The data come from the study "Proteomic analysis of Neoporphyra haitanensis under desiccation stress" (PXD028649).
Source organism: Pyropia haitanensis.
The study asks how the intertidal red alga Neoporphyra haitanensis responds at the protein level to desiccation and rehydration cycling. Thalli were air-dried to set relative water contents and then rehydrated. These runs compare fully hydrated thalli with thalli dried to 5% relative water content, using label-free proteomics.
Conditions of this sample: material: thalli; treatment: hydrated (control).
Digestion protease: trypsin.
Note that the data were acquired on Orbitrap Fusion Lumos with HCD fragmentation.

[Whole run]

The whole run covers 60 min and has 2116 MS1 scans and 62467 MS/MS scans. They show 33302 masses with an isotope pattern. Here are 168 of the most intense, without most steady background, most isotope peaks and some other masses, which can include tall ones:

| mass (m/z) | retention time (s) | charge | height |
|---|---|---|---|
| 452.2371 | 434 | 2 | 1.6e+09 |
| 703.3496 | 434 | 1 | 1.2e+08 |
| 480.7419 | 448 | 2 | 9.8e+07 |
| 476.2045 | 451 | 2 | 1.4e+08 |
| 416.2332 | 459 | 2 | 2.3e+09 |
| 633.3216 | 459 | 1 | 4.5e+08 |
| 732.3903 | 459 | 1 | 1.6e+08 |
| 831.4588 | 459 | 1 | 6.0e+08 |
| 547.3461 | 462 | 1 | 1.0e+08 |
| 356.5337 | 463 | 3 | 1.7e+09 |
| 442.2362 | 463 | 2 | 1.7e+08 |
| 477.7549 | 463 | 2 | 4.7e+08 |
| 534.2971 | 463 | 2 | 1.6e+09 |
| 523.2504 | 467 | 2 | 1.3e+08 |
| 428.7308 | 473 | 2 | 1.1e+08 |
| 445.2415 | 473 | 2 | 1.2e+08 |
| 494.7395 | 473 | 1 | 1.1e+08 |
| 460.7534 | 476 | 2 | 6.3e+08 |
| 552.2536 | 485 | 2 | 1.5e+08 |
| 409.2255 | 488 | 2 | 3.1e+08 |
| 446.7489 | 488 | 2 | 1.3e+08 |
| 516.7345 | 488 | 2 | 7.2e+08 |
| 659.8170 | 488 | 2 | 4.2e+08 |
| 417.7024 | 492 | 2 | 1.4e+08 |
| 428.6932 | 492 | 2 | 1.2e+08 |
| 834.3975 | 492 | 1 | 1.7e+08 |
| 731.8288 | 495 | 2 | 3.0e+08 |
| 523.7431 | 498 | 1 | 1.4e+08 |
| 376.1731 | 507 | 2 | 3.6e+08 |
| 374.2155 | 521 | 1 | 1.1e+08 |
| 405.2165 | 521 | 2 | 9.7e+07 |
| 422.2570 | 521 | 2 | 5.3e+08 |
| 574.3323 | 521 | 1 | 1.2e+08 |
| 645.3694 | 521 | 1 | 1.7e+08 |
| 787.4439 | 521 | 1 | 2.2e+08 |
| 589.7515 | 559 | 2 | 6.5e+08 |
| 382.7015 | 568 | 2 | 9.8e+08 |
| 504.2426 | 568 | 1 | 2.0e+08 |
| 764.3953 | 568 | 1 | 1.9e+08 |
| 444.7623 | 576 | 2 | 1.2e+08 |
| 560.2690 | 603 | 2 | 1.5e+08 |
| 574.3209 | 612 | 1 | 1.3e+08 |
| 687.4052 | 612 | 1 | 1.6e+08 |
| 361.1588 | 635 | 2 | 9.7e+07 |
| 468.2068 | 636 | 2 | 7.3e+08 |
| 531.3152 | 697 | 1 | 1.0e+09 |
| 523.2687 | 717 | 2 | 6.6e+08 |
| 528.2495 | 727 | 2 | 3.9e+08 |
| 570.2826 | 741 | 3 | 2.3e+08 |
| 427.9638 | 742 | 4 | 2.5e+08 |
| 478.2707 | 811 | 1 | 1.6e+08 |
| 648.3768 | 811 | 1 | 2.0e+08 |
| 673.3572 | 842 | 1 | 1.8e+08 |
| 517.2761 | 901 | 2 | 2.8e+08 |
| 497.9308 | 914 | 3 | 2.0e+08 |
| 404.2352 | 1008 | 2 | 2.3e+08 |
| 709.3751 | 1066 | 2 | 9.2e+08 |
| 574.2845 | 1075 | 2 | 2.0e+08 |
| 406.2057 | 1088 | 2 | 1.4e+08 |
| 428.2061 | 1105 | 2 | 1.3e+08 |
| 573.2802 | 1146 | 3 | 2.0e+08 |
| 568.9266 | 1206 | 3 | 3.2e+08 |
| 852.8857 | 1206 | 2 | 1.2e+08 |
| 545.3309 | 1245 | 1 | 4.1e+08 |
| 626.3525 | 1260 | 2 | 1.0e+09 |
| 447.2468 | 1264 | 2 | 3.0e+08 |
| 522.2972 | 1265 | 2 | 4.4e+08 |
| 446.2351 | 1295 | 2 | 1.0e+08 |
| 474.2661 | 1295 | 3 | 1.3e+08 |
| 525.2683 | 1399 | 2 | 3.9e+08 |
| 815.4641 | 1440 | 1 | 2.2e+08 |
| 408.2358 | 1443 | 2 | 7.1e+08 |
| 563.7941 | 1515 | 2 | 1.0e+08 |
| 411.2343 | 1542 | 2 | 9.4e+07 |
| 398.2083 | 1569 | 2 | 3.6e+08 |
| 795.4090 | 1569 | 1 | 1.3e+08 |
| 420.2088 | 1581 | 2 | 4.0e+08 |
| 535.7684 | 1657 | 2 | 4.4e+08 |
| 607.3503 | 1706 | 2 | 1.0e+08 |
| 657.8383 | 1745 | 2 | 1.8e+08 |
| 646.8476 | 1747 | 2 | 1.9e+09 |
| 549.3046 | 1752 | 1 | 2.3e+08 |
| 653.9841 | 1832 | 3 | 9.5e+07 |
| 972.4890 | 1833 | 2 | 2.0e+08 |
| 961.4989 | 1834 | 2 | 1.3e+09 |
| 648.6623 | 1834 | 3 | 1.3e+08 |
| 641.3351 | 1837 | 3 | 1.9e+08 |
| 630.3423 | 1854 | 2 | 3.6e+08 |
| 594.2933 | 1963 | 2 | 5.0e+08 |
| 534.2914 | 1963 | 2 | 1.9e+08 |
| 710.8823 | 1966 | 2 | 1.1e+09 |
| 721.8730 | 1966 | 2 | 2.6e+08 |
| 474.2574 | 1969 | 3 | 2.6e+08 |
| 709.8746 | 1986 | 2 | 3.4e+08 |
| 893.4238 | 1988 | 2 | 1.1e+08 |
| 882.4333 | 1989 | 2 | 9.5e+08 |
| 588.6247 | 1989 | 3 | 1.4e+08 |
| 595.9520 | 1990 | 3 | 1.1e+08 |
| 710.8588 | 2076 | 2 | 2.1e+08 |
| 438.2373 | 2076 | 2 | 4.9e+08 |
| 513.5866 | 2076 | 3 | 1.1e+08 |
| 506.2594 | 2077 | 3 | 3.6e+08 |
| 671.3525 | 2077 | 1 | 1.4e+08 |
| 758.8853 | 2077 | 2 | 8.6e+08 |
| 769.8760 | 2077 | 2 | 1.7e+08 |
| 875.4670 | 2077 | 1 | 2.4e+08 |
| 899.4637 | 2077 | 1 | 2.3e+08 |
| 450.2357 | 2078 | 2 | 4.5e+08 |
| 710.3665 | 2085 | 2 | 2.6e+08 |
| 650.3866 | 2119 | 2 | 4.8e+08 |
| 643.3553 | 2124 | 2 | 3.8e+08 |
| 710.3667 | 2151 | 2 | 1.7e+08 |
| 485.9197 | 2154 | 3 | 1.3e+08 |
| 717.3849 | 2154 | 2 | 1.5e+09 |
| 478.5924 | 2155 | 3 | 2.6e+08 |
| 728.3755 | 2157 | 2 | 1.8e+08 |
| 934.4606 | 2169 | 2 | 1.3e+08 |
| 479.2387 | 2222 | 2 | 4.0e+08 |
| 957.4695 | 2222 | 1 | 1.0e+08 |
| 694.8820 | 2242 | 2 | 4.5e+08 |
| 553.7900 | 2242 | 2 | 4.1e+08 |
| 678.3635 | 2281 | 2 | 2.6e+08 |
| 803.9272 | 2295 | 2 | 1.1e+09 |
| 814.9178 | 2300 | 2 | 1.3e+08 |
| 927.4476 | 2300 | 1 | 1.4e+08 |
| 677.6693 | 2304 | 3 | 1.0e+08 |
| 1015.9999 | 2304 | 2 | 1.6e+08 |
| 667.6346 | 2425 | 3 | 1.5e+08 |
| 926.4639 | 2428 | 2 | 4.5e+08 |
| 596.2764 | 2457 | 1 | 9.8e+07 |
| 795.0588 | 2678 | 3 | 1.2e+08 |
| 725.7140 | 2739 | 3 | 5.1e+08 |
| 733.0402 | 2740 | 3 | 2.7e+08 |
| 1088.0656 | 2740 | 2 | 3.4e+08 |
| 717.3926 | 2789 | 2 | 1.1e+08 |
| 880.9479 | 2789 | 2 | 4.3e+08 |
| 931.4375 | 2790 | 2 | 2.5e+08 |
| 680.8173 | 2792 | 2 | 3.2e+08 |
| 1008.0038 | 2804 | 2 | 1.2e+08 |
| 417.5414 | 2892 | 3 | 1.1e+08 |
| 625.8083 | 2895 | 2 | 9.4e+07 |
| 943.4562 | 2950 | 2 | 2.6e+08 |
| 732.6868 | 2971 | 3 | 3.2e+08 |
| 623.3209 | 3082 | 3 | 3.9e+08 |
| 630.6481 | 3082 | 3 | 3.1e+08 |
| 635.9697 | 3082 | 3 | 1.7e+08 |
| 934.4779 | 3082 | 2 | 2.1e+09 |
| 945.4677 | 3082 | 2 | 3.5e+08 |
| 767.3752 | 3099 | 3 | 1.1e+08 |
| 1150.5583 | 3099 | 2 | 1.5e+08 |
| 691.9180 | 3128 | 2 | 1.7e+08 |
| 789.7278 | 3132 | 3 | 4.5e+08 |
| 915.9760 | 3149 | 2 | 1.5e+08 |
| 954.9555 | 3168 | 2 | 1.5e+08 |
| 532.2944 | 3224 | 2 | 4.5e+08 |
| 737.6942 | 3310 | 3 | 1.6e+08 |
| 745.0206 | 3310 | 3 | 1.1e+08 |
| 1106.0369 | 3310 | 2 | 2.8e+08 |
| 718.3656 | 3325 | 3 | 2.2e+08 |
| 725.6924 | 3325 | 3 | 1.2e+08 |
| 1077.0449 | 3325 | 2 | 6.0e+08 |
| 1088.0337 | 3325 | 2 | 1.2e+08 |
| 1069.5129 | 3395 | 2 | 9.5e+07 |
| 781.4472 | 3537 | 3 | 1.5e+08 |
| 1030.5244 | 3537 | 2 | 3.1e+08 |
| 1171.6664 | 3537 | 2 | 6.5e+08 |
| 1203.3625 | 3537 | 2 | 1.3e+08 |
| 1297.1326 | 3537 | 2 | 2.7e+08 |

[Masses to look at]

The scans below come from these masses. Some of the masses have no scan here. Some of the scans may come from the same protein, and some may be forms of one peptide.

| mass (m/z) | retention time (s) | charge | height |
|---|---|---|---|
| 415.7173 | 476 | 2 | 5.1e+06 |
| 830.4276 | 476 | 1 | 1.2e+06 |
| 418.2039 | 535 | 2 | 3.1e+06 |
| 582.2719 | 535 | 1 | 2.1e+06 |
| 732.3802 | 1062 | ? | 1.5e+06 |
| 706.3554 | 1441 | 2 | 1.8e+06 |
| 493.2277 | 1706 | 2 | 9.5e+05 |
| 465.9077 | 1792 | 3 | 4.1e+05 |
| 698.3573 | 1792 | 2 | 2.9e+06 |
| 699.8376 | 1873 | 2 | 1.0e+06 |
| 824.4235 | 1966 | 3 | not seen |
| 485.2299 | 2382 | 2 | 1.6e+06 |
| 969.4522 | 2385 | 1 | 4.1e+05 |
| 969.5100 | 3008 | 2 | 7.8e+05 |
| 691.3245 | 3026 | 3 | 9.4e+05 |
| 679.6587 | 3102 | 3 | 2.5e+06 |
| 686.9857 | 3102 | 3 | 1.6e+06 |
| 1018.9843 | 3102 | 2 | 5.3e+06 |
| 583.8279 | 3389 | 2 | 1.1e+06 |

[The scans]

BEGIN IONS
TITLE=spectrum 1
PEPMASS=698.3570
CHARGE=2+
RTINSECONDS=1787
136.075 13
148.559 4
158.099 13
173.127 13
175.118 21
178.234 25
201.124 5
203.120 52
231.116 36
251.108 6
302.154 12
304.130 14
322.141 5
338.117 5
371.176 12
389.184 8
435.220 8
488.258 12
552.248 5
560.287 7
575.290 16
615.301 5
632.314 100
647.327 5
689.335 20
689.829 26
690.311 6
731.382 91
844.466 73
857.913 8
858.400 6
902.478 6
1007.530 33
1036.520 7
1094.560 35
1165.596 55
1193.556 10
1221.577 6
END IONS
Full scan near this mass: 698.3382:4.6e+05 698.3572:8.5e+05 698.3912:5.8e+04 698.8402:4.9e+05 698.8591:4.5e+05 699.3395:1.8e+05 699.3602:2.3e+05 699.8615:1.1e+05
Rank 1: MVASYLVGSGAGGAR
Estimated confidence: near certain
Source protein: Uncharacterized protein (I4F81_007035, A0ACC3C3F5, Pyropia yezoensis)
Fragment matches: 136.075 Y immonium; 175.118 y1; 203.120 a2; 231.116 b2; 302.154 b3; 304.130 int ASY-H2O; 322.141 int ASY; 371.176 b4-H2O; 389.184 b4; 488.258 y6; 552.248 b5; 575.290 y7; 632.314 y8; 647.327 b6-H2O; 731.382 y9; 844.466 y10; 1007.530 y11; 1036.520 b11; 1094.560 y12; 1165.596 y13; 1221.577 b14

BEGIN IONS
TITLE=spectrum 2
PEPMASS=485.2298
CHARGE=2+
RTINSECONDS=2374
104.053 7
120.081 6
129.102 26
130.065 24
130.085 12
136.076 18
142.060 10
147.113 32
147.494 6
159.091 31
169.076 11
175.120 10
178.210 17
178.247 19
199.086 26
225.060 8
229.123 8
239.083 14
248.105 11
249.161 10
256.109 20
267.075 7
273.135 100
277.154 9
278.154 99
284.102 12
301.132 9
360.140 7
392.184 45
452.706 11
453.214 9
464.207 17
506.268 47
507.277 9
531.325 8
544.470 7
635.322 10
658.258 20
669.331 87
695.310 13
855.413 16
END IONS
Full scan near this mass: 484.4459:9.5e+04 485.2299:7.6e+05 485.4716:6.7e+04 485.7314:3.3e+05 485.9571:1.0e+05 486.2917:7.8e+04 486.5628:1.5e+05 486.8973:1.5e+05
Rank 1: NWYLDMK
Estimated confidence: near certain
Source protein: Uncharacterized protein (I4F81_007035, A0ACC3C3F5, Pyropia yezoensis)
Fragment matches: 104.053 M immonium; 129.102 y1-H2O; 130.085 y1-NH3; 136.076 Y immonium; 147.113 y1; 159.091 W immonium; 249.161 int YL-CO; 273.135 a2; 277.154 int YL; 278.154 y2; 284.102 b2-NH3; 301.132 b2; 392.184 int YLD; 506.268 y4; 669.331 y5; 855.413 y6

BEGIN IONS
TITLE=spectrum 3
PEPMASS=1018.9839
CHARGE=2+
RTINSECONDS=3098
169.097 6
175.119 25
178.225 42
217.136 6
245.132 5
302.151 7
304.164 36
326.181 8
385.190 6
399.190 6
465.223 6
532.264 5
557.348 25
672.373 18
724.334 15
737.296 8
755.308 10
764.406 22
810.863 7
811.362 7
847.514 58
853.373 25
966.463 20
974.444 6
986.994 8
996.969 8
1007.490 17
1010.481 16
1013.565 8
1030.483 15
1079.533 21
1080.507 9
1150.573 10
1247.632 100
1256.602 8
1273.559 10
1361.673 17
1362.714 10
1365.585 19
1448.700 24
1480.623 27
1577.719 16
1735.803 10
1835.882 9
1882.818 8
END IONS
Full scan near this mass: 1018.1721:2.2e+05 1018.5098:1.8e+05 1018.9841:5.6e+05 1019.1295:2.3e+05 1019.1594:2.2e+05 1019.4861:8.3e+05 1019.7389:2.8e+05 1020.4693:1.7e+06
Rank 1: GPFGTESNPALIESAFDER
Estimated confidence: near certain
Source protein: Uncharacterized protein (I4F81_009473, A0ACC3CB18, Pyropia yezoensis)
Fragment matches: 169.097 int PA; 175.119 y1; 302.151 b3; 304.164 y2; 724.334 y6; 853.373 y7; 966.463 y8; 1010.481 parent-NH3²⁺; 1079.533 y9; 1150.573 y10; 1247.632 y11; 1361.673 y12; 1448.700 y13; 1577.719 y14; 1735.803 y16

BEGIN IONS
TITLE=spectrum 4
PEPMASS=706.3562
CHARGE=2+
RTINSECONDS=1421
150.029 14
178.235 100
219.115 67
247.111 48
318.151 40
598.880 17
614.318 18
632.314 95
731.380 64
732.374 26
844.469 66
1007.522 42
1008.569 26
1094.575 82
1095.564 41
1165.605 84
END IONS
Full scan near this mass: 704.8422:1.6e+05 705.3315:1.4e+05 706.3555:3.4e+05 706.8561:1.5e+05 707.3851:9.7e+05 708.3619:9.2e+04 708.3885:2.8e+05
Against scan 1, this peptide measures about 16.00 Da heavier. Shared peaks include scan 1's y8, y9, y10, y11, y12 and y13. Moved by the same mass: scan 1's b2 to 247.111, b3 to 318.151.
Rank 1: M(ox)VASYLVGSGAGGAR
Estimated confidence: very likely
Source protein: Uncharacterized protein (I4F81_007035, A0ACC3C3F5, Pyropia yezoensis)
Fragment matches: 219.115 a2; 247.111 b2; 318.151 b3; 632.314 y8; 731.380 y9; 844.469 y10; 1007.522 y11; 1094.575 y12; 1165.605 y13

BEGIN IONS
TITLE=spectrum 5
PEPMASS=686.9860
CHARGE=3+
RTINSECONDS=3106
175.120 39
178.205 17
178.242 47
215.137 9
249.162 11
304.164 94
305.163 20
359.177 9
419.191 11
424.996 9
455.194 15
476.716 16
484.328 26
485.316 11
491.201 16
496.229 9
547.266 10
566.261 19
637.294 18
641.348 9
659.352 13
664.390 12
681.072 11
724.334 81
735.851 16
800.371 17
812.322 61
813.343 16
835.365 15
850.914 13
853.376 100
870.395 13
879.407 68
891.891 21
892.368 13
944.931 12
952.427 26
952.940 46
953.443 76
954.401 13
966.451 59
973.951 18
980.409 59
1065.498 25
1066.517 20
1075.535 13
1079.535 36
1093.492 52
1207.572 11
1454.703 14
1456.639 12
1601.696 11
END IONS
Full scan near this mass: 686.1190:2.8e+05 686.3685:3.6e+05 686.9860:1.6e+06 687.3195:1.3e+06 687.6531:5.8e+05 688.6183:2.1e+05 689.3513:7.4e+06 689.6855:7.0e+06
Against scan 3, the neutral mass is about 21.98 Da heavier. Recurring here: that scan's y1, y2, y6, y7, y8 and y9.
Rank 1: GPFGTESNPALIESAFDER plus a sodium ion in place of a proton (+21.982 Da), site not determined
Estimated confidence: very likely
Source protein: Uncharacterized protein (I4F81_009473, A0ACC3CB18, Pyropia yezoensis)
Fragment matches: 175.120 y1; 304.164 y2; 359.177 b4; 419.191 y3; 566.261 y4; 637.294 y5; 724.334 y6; 800.371 y14²⁺; 812.322 b8; 835.365 y7-H2O; 853.376 y7; 870.395 y16-H2O²⁺; 879.407 y16²⁺; 952.940 y17²⁺; 953.443 y17²⁺ isotope; 966.451 y8; 980.409 b10; 1065.498 a11; 1079.535 y9; 1093.492 b11

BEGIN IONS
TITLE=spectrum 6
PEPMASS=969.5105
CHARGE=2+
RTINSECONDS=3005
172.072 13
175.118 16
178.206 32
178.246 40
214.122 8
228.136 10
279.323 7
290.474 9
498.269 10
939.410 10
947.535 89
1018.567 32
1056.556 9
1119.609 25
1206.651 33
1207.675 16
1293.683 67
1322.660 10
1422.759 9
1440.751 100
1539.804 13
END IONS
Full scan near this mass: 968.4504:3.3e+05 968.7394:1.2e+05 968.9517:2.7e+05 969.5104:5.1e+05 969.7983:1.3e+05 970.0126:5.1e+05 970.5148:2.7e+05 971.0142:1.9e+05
Rank 1: GNLNVFSSTAPYAATGVLR
Estimated confidence: near certain
Source protein: Uncharacterized protein (I4F81_004665, A0ACC3BWL1, Pyropia yezoensis)
Fragment matches: 172.072 b2; 175.118 y1; 228.136 int NL; 498.269 b5; 947.535 y9; 1018.567 y10; 1119.609 y11; 1206.651 y12; 1293.683 y13; 1422.759 y14-H2O; 1440.751 y14; 1539.804 y15

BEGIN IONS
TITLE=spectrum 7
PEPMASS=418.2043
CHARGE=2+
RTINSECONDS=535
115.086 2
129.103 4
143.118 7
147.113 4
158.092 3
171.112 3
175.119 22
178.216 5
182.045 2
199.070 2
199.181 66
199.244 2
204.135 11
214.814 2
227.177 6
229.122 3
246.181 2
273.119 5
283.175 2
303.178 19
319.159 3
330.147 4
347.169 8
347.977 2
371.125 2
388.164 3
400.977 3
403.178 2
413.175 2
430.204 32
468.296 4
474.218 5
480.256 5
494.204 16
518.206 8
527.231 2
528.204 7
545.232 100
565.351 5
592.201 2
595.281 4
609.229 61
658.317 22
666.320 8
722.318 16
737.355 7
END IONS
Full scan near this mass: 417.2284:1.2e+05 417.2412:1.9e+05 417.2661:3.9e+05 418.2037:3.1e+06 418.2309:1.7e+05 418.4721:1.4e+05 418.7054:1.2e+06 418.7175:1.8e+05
Rank 1: LIDM(ox)GDR
Estimated confidence: near certain
Source protein: Uncharacterized protein (I4F81_007035, A0ACC3C3F5, Pyropia yezoensis)
Fragment matches: 158.092 y1-NH3; 175.119 y1; 199.181 a2; 227.177 b2; 273.119 y2-NH3; 330.147 y3-NH3; 347.169 y3; 430.204 y4-CH4SO; 494.204 y4; 545.232 y5-CH4SO; 592.201 y5-NH3; 609.229 y5; 658.317 y6-CH4SO; 722.318 y6

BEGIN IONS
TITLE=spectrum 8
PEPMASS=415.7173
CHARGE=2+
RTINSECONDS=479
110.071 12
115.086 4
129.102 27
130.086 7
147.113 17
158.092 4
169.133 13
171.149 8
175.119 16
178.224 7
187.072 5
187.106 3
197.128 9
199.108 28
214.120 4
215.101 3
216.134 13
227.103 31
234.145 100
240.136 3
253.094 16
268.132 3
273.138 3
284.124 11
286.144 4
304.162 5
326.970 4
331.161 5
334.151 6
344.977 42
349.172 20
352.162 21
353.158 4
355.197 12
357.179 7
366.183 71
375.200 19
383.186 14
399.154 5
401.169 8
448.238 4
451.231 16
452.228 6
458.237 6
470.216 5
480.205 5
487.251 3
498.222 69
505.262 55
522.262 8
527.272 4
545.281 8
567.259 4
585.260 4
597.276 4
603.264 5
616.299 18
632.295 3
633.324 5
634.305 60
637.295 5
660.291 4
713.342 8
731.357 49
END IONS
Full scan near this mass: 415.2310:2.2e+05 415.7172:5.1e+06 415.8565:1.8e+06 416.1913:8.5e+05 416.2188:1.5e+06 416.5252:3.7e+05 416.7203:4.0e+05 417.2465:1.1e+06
Rank 1: VPEGVDSK
Estimated confidence: near certain
Source protein: Uncharacterized protein (I4F81_007035, A0ACC3C3F5, Pyropia yezoensis)
Fragment matches: 129.102 y1-H2O; 130.086 y1-NH3; 147.113 y1; 169.133 a2; 187.072 int EG; 187.106 int VD-CO; 197.128 b2; 199.108 int PE-CO; 215.101 int VD; 216.134 y2-H2O; 227.103 int PE; 234.145 y2; 284.124 int PEG; 331.161 y3-H2O; 349.172 y3; 357.179 y7-H2O²⁺; 366.183 y7²⁺; 401.169 int EGVD; 448.238 y4; 487.251 y5-H2O; 498.222 int PEGVD; 505.262 y5; 616.299 y6-H2O; 634.305 y6; 713.342 y7-H2O; 731.357 y7

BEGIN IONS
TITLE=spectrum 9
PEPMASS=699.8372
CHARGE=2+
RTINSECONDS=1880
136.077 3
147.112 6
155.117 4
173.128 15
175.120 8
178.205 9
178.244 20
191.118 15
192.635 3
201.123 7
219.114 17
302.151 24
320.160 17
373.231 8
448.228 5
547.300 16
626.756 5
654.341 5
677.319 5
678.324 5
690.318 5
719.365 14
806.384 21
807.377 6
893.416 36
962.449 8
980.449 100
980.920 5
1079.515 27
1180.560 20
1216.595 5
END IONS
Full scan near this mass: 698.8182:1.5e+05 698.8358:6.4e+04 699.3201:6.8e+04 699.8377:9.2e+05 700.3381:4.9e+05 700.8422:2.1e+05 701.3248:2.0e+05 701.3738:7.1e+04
Rank 1: FATVSSSGDVSWR
Estimated confidence: near certain
Source protein: Uncharacterized protein (I4F81_004665, A0ACC3BWL1, Pyropia yezoensis)
Fragment matches: 173.128 int TV-CO; 175.120 y1; 191.118 a2; 201.123 int TV; 219.114 b2; 302.151 b3-H2O; 320.160 b3; 448.228 y3; 547.300 y4; 806.384 y7; 893.416 y8; 962.449 y9-H2O; 980.449 y9; 1079.515 y10; 1180.560 y11

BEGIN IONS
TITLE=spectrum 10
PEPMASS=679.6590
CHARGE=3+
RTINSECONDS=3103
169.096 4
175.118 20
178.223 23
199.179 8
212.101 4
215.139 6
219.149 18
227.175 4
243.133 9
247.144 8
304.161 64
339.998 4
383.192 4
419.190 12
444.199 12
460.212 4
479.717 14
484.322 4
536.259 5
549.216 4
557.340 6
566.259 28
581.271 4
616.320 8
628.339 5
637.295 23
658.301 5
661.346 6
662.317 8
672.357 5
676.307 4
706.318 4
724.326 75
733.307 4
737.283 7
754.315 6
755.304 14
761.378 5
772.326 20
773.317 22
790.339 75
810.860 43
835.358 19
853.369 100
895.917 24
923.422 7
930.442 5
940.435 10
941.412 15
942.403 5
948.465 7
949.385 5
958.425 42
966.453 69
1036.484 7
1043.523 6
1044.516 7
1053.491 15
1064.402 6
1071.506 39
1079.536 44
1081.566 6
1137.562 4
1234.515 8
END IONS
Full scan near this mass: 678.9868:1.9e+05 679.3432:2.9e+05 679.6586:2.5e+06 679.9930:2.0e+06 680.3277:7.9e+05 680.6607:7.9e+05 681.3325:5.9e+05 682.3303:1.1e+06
The same neutral mass as scan 3, in a different charge state and at about the same time. Recurring here: scan 3's y1, y2, y6, y7, y8 and y9.
Rank 1: GPFGTESNPALIESAFDER
Estimated confidence: near certain
Source protein: Uncharacterized protein (I4F81_009473, A0ACC3CB18, Pyropia yezoensis)
Fragment matches: 169.096 int PA; 175.118 y1; 199.179 int LI-CO; 212.101 int NP; 215.139 int IE-CO; 227.175 int LI; 243.133 int IE; 304.161 y2; 419.190 y3; 566.259 y4; 637.295 y5; 706.318 y6-H2O; 724.326 y6; 772.326 b8-H2O; 773.317 b8-NH3; 790.339 b8; 835.358 y7-H2O; 853.369 y7; 958.425 b10; 966.453 y8; 1053.491 b11-H2O; 1071.506 b11; 1079.536 y9

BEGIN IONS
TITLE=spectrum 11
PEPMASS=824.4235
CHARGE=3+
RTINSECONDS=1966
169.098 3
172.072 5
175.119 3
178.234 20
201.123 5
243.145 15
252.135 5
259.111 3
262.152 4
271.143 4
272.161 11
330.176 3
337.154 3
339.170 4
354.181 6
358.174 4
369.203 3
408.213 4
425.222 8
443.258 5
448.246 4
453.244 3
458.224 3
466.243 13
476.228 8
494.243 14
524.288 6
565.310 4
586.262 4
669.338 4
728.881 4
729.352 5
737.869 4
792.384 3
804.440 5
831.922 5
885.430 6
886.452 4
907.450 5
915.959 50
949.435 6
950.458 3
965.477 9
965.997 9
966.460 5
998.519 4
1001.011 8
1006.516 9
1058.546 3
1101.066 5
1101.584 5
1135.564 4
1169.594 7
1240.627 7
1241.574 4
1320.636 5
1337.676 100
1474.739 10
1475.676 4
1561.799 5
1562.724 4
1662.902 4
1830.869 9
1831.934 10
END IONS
Rank 1: GGGVSLAVPATSHPAYTTVTVNESR
Estimated confidence: near certain
Source protein: Uncharacterized protein (I4F81_004665, A0ACC3BWL1, Pyropia yezoensis)
Fragment matches: 169.098 int PA; 172.072 b3; 175.119 y1; 201.123 int SL; 243.145 a4; 262.152 y2; 271.143 b4; 272.161 int SLA; 330.176 a5; 358.174 b5; 453.244 y8²⁺; 524.288 b7-H2O; 669.338 y12²⁺; 729.352 y13-NH3²⁺; 737.869 y13²⁺; 831.922 y15²⁺; 907.450 y17-NH3²⁺; 915.959 y17²⁺; 965.477 y18²⁺; 1001.011 y19²⁺; 1006.516 y9; 1101.066 y21²⁺; 1169.594 y10; 1240.627 y11; 1320.636 y12-NH3; 1337.676 y12; 1474.739 y13; 1830.869 y17

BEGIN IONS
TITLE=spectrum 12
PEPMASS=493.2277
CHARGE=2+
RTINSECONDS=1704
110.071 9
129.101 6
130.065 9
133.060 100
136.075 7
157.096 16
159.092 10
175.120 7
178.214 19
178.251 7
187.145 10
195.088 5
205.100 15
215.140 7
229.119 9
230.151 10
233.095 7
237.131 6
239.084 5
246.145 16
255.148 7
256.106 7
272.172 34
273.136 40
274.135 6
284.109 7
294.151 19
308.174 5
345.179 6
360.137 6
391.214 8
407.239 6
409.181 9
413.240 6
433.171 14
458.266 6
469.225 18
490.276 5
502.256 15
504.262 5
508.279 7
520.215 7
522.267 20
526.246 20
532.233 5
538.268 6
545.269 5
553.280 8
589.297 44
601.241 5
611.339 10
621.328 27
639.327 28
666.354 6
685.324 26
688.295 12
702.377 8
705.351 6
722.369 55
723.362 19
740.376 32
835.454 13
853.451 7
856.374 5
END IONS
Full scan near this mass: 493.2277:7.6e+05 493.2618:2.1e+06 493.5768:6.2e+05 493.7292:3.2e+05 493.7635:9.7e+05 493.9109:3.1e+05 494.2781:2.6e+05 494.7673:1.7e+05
Compared with scan 2, the neutral mass is about 16.00 Da heavier. Moved by the same mass: scan 2's y2 to 294.151, y4 to 522.267, y5 to 685.324.
Rank 1: NWYLDM(ox)K
Estimated confidence: near certain
Source protein: Uncharacterized protein (I4F81_007035, A0ACC3C3F5, Pyropia yezoensis)
Fragment matches: 129.101 y1-H2O; 136.075 Y immonium; 159.092 W immonium; 230.151 y2-CH4SO; 273.136 a2; 284.109 b2-NH3; 294.151 y2; 345.179 y3-CH4SO; 409.181 y3; 522.267 y4; 621.328 y5-CH4SO; 685.324 y5

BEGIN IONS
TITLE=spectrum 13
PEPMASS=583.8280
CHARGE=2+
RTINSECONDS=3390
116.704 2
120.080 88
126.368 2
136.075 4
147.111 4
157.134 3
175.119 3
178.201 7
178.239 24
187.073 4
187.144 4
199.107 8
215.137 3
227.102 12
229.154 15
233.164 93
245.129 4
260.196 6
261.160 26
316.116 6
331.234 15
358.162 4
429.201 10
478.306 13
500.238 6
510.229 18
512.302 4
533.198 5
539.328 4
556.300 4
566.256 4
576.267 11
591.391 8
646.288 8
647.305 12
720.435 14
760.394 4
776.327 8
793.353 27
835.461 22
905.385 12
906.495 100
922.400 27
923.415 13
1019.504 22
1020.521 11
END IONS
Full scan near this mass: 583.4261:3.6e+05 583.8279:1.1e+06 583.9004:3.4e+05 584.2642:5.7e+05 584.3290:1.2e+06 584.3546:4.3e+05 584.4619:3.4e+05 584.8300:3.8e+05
Rank 1: FLADELFALK
Estimated confidence: near certain
Source protein: Uncharacterized protein (I4F81_005246, A0ACC3BYJ8, Pyropia yezoensis)
Fragment matches: 120.080 F immonium; 147.111 y1; 187.073 int AD; 233.164 a2; 260.196 y2; 261.160 b2; 316.116 int ADE; 331.234 y3; 358.162 int DEL; 429.201 int LADE; 478.306 y4; 576.267 b5; 591.391 y5; 720.435 y6; 835.461 y7; 906.495 y8; 1020.521 b9

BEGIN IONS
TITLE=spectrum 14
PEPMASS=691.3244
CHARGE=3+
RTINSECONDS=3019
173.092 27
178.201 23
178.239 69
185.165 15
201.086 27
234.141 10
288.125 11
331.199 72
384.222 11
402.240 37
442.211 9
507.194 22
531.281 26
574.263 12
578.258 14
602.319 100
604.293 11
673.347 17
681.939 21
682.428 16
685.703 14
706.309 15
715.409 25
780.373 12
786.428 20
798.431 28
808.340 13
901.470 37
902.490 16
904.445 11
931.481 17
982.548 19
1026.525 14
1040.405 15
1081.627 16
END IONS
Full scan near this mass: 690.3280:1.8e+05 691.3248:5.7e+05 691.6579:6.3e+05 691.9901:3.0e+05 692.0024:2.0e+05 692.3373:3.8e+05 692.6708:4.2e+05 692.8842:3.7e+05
Rank 1: unassigned

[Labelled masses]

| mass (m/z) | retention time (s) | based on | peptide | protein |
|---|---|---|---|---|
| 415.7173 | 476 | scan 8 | VPEGVDSK | Uncharacterized protein (A0ACC3C3F5) |
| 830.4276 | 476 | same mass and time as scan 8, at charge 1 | VPEGVDSK | Uncharacterized protein (A0ACC3C3F5) |
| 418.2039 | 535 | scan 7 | LIDM(ox)GDR | Uncharacterized protein (A0ACC3C3F5) |
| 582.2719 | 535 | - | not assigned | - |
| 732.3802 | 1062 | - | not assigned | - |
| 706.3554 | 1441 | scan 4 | M(ox)VASYLVGSGAGGAR | Uncharacterized protein (A0ACC3C3F5) |
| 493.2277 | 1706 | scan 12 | NWYLDM(ox)K | Uncharacterized protein (A0ACC3C3F5) |
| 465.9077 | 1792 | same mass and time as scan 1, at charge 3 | MVASYLVGSGAGGAR | Uncharacterized protein (A0ACC3C3F5) |
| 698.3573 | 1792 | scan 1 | MVASYLVGSGAGGAR | Uncharacterized protein (A0ACC3C3F5) |
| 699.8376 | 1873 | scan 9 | FATVSSSGDVSWR | Uncharacterized protein (A0ACC3BWL1) |
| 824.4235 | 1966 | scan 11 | GGGVSLAVPATSHPAYTTVTVNESR | Uncharacterized protein (A0ACC3BWL1) |
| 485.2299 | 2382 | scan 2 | NWYLDMK | Uncharacterized protein (A0ACC3C3F5) |
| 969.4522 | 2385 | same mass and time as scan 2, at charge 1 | NWYLDMK | Uncharacterized protein (A0ACC3C3F5) |
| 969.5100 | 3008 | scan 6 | GNLNVFSSTAPYAATGVLR | Uncharacterized protein (A0ACC3BWL1) |
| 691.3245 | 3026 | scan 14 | not assigned | - |
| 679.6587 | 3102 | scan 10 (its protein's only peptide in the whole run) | GPFGTESNPALIESAFDER | Uncharacterized protein (A0ACC3CB18) (rests on one peptide) |
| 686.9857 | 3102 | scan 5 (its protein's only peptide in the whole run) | GPFGTESNPALIESAFDER + a sodium ion in place of a proton (+21.982 Da) (site open) | Uncharacterized protein (A0ACC3CB18) (rests on one peptide) |
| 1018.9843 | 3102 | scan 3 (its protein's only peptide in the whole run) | GPFGTESNPALIESAFDER | Uncharacterized protein (A0ACC3CB18) (rests on one peptide) |
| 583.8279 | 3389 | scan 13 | FLADELFALK | Uncharacterized protein (A0ACC3BYJ8) |

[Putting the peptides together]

- Scans 1, 2, 4, 7, 8 and 12: 4 peptides of Uncharacterized protein (I4F81_007035, A0ACC3C3F5, Pyropia yezoensis). These scans cover residues 122-128, 249-270 and 337-344 of its 405 residues.
- Scans 6, 9 and 11: 3 peptides of Uncharacterized protein (I4F81_004665, A0ACC3BWL1, Pyropia yezoensis). These scans cover residues 330-348, 440-464 and 512-524 of its 650 residues.